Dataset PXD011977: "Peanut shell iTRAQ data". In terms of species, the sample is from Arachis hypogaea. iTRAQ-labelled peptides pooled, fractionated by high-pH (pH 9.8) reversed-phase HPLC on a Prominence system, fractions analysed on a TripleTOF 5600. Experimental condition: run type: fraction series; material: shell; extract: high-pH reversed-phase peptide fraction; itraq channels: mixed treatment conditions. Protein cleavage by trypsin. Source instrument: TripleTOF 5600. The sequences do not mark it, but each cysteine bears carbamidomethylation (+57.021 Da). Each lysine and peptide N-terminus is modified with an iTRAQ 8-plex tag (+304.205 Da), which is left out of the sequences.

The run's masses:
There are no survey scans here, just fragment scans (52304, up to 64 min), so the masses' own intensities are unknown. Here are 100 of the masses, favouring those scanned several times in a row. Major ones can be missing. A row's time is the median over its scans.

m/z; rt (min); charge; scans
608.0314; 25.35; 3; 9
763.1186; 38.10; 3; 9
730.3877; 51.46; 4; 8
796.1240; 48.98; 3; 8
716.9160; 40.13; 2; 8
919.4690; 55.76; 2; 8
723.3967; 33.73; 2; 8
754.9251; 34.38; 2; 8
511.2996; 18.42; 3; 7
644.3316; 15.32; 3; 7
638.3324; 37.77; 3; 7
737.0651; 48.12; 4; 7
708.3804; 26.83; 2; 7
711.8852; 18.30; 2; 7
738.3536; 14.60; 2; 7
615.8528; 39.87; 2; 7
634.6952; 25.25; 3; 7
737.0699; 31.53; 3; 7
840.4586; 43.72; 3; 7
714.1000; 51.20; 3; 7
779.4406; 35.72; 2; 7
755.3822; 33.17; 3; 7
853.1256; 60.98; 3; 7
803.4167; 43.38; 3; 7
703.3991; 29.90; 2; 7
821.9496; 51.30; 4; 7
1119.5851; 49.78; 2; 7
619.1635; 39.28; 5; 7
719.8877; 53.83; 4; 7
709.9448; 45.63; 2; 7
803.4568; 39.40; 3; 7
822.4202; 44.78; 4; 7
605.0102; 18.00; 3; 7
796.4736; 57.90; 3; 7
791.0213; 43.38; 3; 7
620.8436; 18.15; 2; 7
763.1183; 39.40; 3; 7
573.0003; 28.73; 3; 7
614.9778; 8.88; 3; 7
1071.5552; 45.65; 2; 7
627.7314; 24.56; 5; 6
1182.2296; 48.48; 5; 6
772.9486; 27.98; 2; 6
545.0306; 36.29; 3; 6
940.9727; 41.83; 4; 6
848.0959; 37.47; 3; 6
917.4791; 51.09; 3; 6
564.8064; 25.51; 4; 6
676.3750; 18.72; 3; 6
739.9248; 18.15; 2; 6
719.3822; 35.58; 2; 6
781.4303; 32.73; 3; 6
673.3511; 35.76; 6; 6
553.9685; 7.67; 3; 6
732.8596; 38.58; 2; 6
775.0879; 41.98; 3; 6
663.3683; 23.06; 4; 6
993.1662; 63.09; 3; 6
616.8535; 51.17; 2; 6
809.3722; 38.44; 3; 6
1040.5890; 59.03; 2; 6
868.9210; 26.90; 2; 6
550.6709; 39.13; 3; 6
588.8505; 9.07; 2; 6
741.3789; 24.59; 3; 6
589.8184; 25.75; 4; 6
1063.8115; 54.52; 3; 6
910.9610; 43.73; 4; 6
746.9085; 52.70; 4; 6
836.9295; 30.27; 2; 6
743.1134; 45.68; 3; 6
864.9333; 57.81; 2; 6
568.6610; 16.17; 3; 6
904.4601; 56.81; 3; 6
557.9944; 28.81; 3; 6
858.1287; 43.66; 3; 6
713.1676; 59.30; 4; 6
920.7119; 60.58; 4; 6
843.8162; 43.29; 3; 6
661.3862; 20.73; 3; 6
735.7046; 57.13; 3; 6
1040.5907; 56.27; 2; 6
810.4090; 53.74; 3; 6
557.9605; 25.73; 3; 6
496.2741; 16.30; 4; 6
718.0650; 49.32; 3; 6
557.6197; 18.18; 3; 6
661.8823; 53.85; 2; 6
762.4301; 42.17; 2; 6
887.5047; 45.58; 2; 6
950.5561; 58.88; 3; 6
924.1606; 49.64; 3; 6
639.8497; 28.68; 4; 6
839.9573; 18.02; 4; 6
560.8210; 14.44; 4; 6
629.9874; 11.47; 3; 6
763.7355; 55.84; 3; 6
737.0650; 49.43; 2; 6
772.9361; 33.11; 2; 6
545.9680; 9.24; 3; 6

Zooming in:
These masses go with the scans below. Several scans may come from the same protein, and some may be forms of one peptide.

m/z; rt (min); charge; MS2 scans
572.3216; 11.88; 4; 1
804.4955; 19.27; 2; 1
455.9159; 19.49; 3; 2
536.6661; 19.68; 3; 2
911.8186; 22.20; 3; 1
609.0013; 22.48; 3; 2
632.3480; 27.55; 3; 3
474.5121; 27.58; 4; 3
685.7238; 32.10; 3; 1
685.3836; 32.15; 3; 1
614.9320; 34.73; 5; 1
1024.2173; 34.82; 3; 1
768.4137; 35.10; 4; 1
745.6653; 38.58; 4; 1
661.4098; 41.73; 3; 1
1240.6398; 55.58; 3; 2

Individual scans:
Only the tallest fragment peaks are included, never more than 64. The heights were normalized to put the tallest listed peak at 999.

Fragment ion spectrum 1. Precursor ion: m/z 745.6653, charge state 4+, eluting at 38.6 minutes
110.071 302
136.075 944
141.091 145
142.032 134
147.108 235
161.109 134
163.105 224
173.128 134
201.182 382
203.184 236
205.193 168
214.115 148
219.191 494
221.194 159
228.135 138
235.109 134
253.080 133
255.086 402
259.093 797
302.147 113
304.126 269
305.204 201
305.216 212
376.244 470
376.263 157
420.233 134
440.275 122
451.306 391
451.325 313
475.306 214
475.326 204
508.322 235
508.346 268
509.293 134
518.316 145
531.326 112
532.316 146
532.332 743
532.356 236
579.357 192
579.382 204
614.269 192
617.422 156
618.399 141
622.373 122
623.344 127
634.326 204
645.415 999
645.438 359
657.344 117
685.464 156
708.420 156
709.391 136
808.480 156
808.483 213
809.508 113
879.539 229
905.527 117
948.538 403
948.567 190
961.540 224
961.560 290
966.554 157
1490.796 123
Match: AVGIYASLVNINAYHQPGVEAGK
Confidence: 99%
Ion assignments:
mz,ion
645.415,b4
136.075,imm Y
532.332,b3
376.244,b1
948.538,b7-H2O
451.325,y1
110.071,imm H
961.560,y7
508.346,y2
879.539,b6
808.483,b5
579.382,y3
475.326,b2
966.554,b7
708.420,y4

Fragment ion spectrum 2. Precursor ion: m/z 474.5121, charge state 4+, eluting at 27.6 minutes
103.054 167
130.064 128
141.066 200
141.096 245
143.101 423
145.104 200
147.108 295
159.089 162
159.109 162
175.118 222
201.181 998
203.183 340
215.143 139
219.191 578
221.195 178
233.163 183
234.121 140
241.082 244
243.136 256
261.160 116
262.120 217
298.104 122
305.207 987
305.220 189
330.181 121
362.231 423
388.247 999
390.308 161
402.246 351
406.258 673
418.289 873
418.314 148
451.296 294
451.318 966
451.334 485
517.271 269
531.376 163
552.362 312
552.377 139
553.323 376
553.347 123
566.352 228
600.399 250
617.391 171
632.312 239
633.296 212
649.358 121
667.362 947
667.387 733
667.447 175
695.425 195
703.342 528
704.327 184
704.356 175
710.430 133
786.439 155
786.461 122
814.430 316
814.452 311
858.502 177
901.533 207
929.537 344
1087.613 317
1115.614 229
Match: TFNFLEEGTTK
Confidence: 99%
Ion assignments:
mz,ion
451.318,y1
667.362,b3
406.258,b1
553.323,b2
814.430,b4
552.362,y2
786.439,a4
710.430,y4
649.358,b3-H2O

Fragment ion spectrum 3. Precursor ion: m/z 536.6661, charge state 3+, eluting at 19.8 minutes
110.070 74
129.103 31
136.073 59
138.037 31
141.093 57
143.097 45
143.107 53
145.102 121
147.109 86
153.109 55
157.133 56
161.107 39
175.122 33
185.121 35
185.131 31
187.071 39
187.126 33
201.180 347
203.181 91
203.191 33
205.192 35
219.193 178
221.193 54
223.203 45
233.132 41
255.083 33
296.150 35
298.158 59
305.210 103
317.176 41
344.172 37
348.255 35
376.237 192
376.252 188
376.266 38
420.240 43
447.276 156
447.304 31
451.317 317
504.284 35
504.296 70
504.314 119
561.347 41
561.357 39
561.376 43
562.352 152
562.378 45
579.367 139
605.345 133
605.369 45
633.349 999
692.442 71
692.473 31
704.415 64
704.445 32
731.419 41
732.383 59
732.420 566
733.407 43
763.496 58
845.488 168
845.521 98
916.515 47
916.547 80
Match: AAGEVLALQK
Confidence: 99%
Ion assignments:
mz,ion
633.349,b4
732.420,b5
451.317,y1
376.252,b1
845.488,b6
562.352,y2-NH3
579.367,y2
504.314,b3
916.547,b7
763.496,y4
187.071,int. GE
348.255,a1
692.473,y3

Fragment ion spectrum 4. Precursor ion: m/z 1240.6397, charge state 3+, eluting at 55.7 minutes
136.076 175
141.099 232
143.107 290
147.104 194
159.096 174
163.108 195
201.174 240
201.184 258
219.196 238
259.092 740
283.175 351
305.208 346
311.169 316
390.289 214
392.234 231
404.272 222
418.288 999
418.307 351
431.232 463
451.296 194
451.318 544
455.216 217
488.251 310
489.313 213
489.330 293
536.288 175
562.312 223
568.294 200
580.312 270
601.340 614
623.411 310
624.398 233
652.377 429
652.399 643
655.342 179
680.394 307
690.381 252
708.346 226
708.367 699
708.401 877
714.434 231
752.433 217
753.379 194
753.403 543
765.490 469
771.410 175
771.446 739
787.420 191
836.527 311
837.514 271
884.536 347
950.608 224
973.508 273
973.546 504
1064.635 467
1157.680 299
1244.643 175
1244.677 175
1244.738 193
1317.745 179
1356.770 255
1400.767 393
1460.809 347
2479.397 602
Match: SSTQPPAPLYNPGGVFSADEGVSSWIGLGIAANR
Confidence: 60%
Ion assignments:
mz,ion
771.446,y8
601.340,y6
431.232,y4
1400.767,y14
884.536,y9
973.508,b7
690.381,b4-H2O
714.434,y7
562.312,b3-H2O
787.420,b5-H2O
136.076,imm Y
1244.677,y12

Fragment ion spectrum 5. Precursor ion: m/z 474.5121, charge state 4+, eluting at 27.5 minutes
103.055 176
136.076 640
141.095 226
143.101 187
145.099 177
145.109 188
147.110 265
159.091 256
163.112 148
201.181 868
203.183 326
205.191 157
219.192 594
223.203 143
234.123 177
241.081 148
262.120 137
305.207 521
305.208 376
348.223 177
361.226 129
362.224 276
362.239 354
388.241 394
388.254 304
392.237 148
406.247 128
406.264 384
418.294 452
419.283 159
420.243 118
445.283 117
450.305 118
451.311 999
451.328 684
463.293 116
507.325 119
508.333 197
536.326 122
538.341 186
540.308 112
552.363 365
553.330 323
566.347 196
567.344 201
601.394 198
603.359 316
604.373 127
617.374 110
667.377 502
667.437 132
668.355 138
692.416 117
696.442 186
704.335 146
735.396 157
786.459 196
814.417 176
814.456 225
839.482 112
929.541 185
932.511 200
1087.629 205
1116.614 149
Same precursor as scan 2 and at about the same time. Recurring here: that scan's b1, b2, b3, y1 and y2.
Match: TFNFLEEGTTK
Confidence: 99%
Ion assignments:
mz,ion
451.311,y1
667.377,b3
406.264,b1
552.363,y2
553.330,b2
420.243,y5 2+
692.416,y4-H2O
839.482,y5

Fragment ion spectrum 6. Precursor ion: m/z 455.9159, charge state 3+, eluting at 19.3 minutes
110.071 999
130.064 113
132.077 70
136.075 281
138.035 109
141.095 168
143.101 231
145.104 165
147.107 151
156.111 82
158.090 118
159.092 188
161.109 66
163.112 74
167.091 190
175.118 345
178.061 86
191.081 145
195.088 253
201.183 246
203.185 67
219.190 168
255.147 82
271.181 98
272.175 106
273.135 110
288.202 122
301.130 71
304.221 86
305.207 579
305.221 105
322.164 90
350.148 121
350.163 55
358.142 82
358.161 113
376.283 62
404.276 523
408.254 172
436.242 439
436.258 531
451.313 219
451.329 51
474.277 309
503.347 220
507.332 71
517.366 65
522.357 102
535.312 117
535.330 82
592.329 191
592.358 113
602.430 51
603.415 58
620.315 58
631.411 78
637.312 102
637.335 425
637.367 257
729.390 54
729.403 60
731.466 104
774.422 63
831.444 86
Match: MVGHYWLR
Confidence: 99%
Ion assignments:
mz,ion
110.071,imm H
436.258,b1
637.335,y4
175.118,y1
474.277,y3
136.075,imm Y
592.329,b3
159.092,imm W
408.254,a1
288.202,y2
158.090,y1-NH3
271.181,y2-NH3
535.330,b2
507.332,a2
729.403,b4
620.315,y4-NH3

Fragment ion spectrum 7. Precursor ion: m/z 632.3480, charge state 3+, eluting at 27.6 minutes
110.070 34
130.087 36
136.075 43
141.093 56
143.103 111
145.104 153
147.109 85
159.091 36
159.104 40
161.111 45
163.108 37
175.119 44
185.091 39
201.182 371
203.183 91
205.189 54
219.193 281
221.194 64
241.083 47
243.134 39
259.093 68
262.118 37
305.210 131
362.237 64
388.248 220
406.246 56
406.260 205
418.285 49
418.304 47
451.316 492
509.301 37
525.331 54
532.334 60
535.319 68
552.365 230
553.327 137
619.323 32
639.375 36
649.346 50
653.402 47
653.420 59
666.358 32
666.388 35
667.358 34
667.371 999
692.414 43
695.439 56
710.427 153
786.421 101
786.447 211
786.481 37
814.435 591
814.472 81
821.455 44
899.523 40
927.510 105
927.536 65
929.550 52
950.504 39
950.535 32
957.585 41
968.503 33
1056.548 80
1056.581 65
The same neutral mass as scan 2, at another charge and at about the same time. Recurring here: scan 2's b1, b2, b3, b4, y1, y2 and y4.
Match: TFNFLEEGTTK
Confidence: 99%
Ion assignments:
mz,ion
667.371,b3
814.435,b4
451.316,y1
552.365,y2
786.447,a4
406.260,b1
710.427,y4
553.327,b2
305.210,tag ion
259.093,int. EE
535.319,b2-H2O
927.536,b5
1056.581,b6
653.420,y3
525.331,a2
241.083,int. EE-H2O
821.455,y5-H2O
692.414,y4-H2O
899.523,a5
243.134,int. LE
950.504,y6-H2O
262.118,int. FN
639.375,a3
968.503,y6

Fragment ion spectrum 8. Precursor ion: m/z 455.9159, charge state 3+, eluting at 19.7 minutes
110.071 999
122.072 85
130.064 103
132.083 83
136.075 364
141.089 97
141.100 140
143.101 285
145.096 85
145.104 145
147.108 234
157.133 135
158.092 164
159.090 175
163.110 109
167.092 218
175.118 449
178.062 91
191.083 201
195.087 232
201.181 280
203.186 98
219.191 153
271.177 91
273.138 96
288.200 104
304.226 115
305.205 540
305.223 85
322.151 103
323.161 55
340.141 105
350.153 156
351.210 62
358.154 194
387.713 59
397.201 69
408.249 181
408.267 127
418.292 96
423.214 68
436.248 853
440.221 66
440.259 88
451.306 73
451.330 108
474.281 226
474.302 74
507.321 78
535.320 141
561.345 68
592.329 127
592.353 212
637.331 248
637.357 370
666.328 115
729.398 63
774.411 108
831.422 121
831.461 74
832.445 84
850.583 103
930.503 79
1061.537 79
Same precursor as scan 6 and at about the same time. The peaks in common include scan 6's b1, b2, b4, y1, y2 and y3.
Match: MVGHYWLR
Confidence: 99%
Ion assignments:
mz,ion
110.071,imm H
436.248,b1
175.118,y1
637.357,y4
136.075,imm Y
195.087,int. GH
474.281,y3
167.092,int. GH-CO
592.353,b3
159.090,imm W
158.092,y1-NH3
535.320,b2
831.422,y6
774.411,y5
288.200,y2
271.177,y2-NH3
930.503,y7
507.321,a2
729.398,b4
387.713,y5 2+

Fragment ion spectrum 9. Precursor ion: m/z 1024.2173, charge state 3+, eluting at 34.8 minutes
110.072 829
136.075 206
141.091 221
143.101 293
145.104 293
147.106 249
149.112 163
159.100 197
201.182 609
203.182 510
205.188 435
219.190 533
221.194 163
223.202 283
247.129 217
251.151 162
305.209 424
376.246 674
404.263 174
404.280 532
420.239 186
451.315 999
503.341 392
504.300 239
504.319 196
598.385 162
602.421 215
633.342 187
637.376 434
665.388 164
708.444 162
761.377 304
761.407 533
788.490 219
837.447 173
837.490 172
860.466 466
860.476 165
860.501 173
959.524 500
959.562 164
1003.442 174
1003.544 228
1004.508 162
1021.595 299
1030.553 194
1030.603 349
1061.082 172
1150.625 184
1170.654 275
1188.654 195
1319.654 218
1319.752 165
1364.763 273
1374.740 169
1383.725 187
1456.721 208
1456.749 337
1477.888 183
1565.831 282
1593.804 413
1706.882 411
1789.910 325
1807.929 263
Match: AQEQVVAGTMHHLTIEAIEAGEK
Confidence: 99%
Ion assignments:
mz,ion
451.315,y1
110.072,imm H
376.246,b1
761.407,b4
637.376,y3
305.209,tag ion
1593.804,b12
1706.882,b13
1030.603,b7
1456.749,b11
1789.910,b14-H2O
1021.595,y7
1170.654,b9-H2O
1364.763,y10
1807.929,b14
504.300,b2
1188.654,b9
633.342,b3
1150.625,y8
837.447,y5
860.476,b5
959.562,b6
251.151,int. HL

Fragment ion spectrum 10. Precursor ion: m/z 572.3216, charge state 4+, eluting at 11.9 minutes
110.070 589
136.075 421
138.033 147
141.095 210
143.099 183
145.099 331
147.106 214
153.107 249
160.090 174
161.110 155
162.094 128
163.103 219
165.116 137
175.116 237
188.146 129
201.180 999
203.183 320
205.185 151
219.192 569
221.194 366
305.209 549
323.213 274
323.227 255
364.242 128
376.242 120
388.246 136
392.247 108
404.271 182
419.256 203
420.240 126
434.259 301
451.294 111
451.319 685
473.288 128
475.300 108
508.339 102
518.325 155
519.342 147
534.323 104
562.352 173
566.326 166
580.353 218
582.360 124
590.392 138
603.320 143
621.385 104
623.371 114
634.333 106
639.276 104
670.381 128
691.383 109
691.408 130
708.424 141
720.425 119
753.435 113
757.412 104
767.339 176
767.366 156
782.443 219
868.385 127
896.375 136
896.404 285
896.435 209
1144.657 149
Match: NPKANGDVTSNEK
Confidence: 65%
Ion assignments:
mz,ion
451.319,y1
580.353,y2
419.256,b1
562.352,y2-H2O
753.435,b9 2+
634.333,y9 2+

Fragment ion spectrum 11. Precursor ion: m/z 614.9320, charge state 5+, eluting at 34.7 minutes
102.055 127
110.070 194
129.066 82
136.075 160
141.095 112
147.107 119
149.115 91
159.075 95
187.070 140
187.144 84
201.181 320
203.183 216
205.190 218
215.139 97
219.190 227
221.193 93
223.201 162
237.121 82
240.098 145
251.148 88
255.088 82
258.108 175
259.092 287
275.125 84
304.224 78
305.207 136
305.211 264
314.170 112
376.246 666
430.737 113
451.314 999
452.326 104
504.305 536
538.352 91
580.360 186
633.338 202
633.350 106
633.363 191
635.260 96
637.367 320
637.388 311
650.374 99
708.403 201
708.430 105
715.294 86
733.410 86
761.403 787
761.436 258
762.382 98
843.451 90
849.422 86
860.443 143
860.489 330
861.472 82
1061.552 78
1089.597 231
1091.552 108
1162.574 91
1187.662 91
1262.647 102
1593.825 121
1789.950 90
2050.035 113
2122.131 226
Same neutral mass as scan 9, at another charge and at about the same time. Recurring here: scan 9's b1, b2, b3, b4, b5, b12, y1 and y3.
Match: AQEQVVAGTMHHLTIEAIEAGEK
Confidence: 99%
Ion assignments:
mz,ion
451.314,y1
761.403,b4
376.246,b1
504.305,b2
860.489,b5
637.388,y3
305.211,tag ion
110.070,imm H
580.360,y2
258.108,int. EAG
240.098,int. EAG-H2O
102.055,imm E
1593.825,b12
2050.035,b16
314.170,int. IEA
633.350,b3
708.430,y4
1789.950,b14-H2O
843.451,b5-NH3
733.410,a4

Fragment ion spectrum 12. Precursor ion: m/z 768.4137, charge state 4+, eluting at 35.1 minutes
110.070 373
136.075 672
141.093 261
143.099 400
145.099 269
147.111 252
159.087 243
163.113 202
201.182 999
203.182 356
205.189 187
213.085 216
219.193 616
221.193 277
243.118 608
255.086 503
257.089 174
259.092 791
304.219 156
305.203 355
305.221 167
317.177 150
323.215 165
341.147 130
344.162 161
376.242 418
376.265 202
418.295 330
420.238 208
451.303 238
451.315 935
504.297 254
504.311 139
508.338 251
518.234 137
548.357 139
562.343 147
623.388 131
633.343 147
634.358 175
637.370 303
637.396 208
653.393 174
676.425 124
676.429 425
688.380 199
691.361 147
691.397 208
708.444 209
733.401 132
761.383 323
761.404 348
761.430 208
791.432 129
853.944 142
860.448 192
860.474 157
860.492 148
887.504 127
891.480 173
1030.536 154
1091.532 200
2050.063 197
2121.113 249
Same neutral mass as scan 11, at another charge and at about the same time. Shared peaks include scan 11's b1, b2, b3, b4, b5, b16 and y1.
Match: AQEQVVAGTMHHLTIEAIEAGEK
Confidence: 90%
Ion assignments:
mz,ion
451.315,y1
376.242,b1
110.070,imm H
761.404,b4
637.370,y3
2121.113,b17
691.397,y4-NH3
2050.063,b16
860.474,b5
633.343,b3
562.343,y2-H2O
853.944,b13 2+
504.311,b2

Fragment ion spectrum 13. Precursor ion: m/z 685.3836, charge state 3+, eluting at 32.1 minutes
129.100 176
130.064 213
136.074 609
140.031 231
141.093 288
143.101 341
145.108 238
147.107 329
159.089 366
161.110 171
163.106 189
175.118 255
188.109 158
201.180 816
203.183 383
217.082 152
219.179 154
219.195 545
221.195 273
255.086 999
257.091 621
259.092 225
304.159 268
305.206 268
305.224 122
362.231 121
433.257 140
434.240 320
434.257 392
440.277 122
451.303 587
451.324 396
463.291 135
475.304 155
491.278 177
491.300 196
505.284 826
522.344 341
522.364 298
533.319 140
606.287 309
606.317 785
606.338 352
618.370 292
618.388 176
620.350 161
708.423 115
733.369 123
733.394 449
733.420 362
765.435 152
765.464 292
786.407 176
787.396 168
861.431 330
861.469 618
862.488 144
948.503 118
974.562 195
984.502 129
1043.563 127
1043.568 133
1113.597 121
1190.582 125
Match: EALDQLSEVGWAK
Confidence: 99%
Ion assignments:
mz,ion
505.284,b2
861.469,b5
733.394,b4
451.324,y1
434.257,b1
159.089,imm W
522.364,y2
765.464,y4
618.370,b3
974.562,b6
1043.568,b7-H2O
708.423,y3

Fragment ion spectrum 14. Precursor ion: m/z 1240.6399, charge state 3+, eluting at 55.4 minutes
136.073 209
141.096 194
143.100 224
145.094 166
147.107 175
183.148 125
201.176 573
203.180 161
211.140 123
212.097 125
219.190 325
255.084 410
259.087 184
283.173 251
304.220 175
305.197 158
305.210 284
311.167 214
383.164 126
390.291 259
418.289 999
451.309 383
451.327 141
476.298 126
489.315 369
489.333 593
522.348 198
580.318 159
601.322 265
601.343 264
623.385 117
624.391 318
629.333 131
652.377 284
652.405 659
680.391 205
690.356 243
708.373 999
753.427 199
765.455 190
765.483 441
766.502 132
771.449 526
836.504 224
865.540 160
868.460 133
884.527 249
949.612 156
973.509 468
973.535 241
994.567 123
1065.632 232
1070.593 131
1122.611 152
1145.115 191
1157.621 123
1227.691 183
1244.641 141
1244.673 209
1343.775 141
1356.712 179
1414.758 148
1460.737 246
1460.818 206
Match: SSTQPPAPLYNPGGVFSADEGVSSWIGLGIAANR
Confidence: 90%
Ion assignments:
mz,ion
708.373,b4
771.449,y8
305.210,tag ion
601.343,y6
884.527,y9
973.535,b7
1244.673,y12
680.391,a4
580.318,b3
1070.593,b8
1157.621,y11

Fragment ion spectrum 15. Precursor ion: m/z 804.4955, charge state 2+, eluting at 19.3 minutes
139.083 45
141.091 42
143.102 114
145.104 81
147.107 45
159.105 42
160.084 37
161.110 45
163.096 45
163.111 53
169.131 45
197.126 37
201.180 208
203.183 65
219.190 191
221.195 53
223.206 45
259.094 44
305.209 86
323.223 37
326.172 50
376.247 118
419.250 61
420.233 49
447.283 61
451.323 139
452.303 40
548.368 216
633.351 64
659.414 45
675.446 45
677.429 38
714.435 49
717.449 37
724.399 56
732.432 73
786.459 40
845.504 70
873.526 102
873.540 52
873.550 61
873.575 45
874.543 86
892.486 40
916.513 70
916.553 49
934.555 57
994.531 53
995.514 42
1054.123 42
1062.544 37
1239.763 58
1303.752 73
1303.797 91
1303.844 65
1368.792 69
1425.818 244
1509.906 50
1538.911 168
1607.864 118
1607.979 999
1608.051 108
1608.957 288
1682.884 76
Same neutral mass as scan 3, at another charge. Recurring here: scan 3's b1, b4, b5, b6, b7 and y1.
Match: AAGEVLALQK
Confidence: 90%
Ion assignments:
mz,ion
451.323,y1
376.247,b1
732.432,b5
845.504,b6
633.351,b4
447.283,b2
916.553,b7
675.446,y3-NH3

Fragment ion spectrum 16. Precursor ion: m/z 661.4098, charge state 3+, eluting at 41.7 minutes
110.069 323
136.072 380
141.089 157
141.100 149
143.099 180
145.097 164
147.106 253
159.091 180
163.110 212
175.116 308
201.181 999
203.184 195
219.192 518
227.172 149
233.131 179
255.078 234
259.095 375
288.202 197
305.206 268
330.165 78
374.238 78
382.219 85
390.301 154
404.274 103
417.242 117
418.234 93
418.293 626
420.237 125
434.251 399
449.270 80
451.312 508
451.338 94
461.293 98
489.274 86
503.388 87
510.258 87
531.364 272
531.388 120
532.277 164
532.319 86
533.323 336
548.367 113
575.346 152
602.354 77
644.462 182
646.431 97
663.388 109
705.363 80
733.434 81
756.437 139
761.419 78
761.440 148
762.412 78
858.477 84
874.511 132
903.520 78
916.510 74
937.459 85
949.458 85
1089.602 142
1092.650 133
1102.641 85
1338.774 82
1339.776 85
Match: ILIFVAGKDELR
Confidence: 99%
Ion assignments:
mz,ion
418.293,b1
175.116,y1
288.202,y2
644.462,b3
532.277,y4
390.301,a1
1092.650,y7
531.388,b2
417.242,y3
503.388,a2
1339.776,y9 isotope
1338.774,y9

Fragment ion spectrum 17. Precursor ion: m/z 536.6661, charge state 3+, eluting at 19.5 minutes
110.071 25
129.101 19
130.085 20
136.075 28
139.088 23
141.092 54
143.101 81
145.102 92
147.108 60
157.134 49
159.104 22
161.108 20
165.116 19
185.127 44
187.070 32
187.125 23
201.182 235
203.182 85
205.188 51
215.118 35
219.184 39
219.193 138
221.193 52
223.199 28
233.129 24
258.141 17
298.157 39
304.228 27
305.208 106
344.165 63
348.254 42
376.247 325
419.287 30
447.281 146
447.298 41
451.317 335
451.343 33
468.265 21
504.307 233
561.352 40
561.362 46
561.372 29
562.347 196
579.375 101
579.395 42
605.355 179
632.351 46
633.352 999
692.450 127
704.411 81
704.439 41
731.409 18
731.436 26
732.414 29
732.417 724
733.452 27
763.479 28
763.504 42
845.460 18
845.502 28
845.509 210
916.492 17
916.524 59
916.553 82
The same precursor as scan 3 and at about the same time. Shared peaks include that scan's b3, b4, b5, b6, b7, y1, y2 and y4.
Match: AAGEVLALQK
Confidence: 99%
Ion assignments:
mz,ion
633.352,b4
732.417,b5
451.317,y1
376.247,b1
504.307,b3
562.347,y2-NH3
605.355,a4
447.281,b2
692.450,y3
579.375,y2
916.553,b7
157.134,int. LA-CO
561.362,y2-H2O
185.127,int. LA
348.254,a1
763.504,y4
187.070,int. GE
419.287,a2
845.502,b6

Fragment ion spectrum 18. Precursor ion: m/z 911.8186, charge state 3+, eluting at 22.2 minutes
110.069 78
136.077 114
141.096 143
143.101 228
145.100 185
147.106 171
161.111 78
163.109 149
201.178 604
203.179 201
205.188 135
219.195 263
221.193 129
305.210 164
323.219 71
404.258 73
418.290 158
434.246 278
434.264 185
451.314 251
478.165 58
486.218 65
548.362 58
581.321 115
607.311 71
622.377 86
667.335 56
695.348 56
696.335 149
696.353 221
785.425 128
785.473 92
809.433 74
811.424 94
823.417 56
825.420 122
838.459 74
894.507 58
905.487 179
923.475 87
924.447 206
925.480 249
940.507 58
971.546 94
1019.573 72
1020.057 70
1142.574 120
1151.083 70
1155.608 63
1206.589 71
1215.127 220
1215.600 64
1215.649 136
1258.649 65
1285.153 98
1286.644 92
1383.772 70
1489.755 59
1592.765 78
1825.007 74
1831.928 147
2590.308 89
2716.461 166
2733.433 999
Match: EFDLDGNRVNQGISVYGNK
Confidence: 99%
Ion assignments:
mz,ion
2733.433,prec
434.246,y5-NH3 2+
451.314,y1
925.480,b14 2+
696.353,b3
924.447,b5
905.487,y14 2+
305.210,tag ion
1831.928,b14-H2O
825.420,b12 2+
581.321,b2
136.077,imm Y
971.546,y6
622.377,y3
1592.765,b11
809.433,b4
1383.772,y10
667.335,b9-NH3 2+

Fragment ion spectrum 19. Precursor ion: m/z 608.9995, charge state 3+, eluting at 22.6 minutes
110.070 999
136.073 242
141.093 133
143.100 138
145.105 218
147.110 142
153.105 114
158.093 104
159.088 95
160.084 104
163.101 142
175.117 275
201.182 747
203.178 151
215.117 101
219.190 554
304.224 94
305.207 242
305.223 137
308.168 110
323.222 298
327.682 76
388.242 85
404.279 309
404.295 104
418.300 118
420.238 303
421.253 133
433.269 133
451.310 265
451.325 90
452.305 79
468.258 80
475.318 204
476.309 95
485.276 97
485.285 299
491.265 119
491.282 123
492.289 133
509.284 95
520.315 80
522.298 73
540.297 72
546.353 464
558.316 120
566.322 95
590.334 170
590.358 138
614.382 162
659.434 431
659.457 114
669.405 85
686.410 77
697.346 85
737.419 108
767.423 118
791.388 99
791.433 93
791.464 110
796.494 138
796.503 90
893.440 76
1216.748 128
Match: none found

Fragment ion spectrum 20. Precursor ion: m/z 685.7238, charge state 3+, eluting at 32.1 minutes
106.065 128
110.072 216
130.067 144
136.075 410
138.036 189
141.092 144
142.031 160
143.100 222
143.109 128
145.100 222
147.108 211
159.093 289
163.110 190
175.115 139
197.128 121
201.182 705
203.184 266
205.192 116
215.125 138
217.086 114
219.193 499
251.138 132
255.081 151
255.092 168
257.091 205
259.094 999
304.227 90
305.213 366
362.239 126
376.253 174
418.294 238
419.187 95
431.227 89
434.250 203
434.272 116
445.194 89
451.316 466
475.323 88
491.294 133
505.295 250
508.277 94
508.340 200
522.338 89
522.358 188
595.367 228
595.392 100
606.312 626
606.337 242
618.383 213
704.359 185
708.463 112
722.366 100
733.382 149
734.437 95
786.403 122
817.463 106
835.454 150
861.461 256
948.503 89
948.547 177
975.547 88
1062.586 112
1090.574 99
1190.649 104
Match: EALDQLSEVGWAK isolated at M+1
Confidence: 90%
Ion assignments:
mz,ion
451.316,y1
305.213,tag ion
159.093,imm W
861.461,b5
505.295,b2
618.383,b3
434.250,b1
522.358,y2
1062.586,y7-H2O
975.547,y6-H2O

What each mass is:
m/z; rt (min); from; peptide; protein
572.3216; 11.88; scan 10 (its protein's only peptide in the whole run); NPKANGDVTSNEK (uncertain); DUF4378 domain-containing protein (A0A445AHK7), if the peptide is right (rests on one peptide)
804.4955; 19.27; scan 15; AAGEVLALQK; Glucose-6-phosphate isomerase (A0A445BTQ1)
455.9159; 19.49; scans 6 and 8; MVGHYWLR; Glucose-6-phosphate isomerase (A0A445BTQ1)
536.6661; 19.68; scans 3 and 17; AAGEVLALQK; Glucose-6-phosphate isomerase (A0A445BTQ1)
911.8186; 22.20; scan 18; EFDLDGNRVNQGISVYGNK; Glucose-6-phosphate isomerase (A0A445BTQ1)
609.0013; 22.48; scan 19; unknown; -
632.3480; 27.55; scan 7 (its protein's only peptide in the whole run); TFNFLEEGTTK; Uncharacterized protein (A0A445EJD7) (rests on one peptide)
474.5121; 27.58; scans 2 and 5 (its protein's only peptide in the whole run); TFNFLEEGTTK; Uncharacterized protein (A0A445EJD7) (rests on one peptide)
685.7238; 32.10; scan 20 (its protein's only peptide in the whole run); EALDQLSEVGWAK isolated at M+1; Uncharacterized protein (A0A444ZXB3) (rests on one peptide)
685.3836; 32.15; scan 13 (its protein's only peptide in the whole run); EALDQLSEVGWAK; Uncharacterized protein (A0A444ZXB3) (rests on one peptide)
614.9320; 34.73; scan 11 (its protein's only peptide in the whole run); AQEQVVAGTMHHLTIEAIEAGEK; Cysteine proteinase inhibitor (A0A445C0E0) (rests on one peptide)
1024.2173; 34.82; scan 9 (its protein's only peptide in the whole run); AQEQVVAGTMHHLTIEAIEAGEK; Cysteine proteinase inhibitor (A0A445C0E0) (rests on one peptide)
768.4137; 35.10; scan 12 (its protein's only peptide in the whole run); AQEQVVAGTMHHLTIEAIEAGEK; Cysteine proteinase inhibitor (A0A445C0E0) (rests on one peptide)
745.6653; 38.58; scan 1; AVGIYASLVNINAYHQPGVEAGK; Glucose-6-phosphate isomerase (A0A445BTQ1)
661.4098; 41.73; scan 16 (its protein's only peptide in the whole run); ILIFVAGKDELR; 2-hydroxyisoflavanone dehydratase (A0A6B9VE38) (rests on one peptide)
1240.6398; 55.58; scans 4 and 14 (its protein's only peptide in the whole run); SSTQPPAPLYNPGGVFSADEGVSSWIGLGIAANR; GH18 domain-containing protein (A0A445EMV1) (rests on one peptide)

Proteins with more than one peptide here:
- Scans 1, 3, 6, 8, 15, 17 and 18: 4 peptides of Glucose-6-phosphate isomerase (Ahy_A08g038524, A0A445BTQ1). These scans cover residues 682-689, 945-963, 1052-1074 and 1076-1085 of its 1161 residues.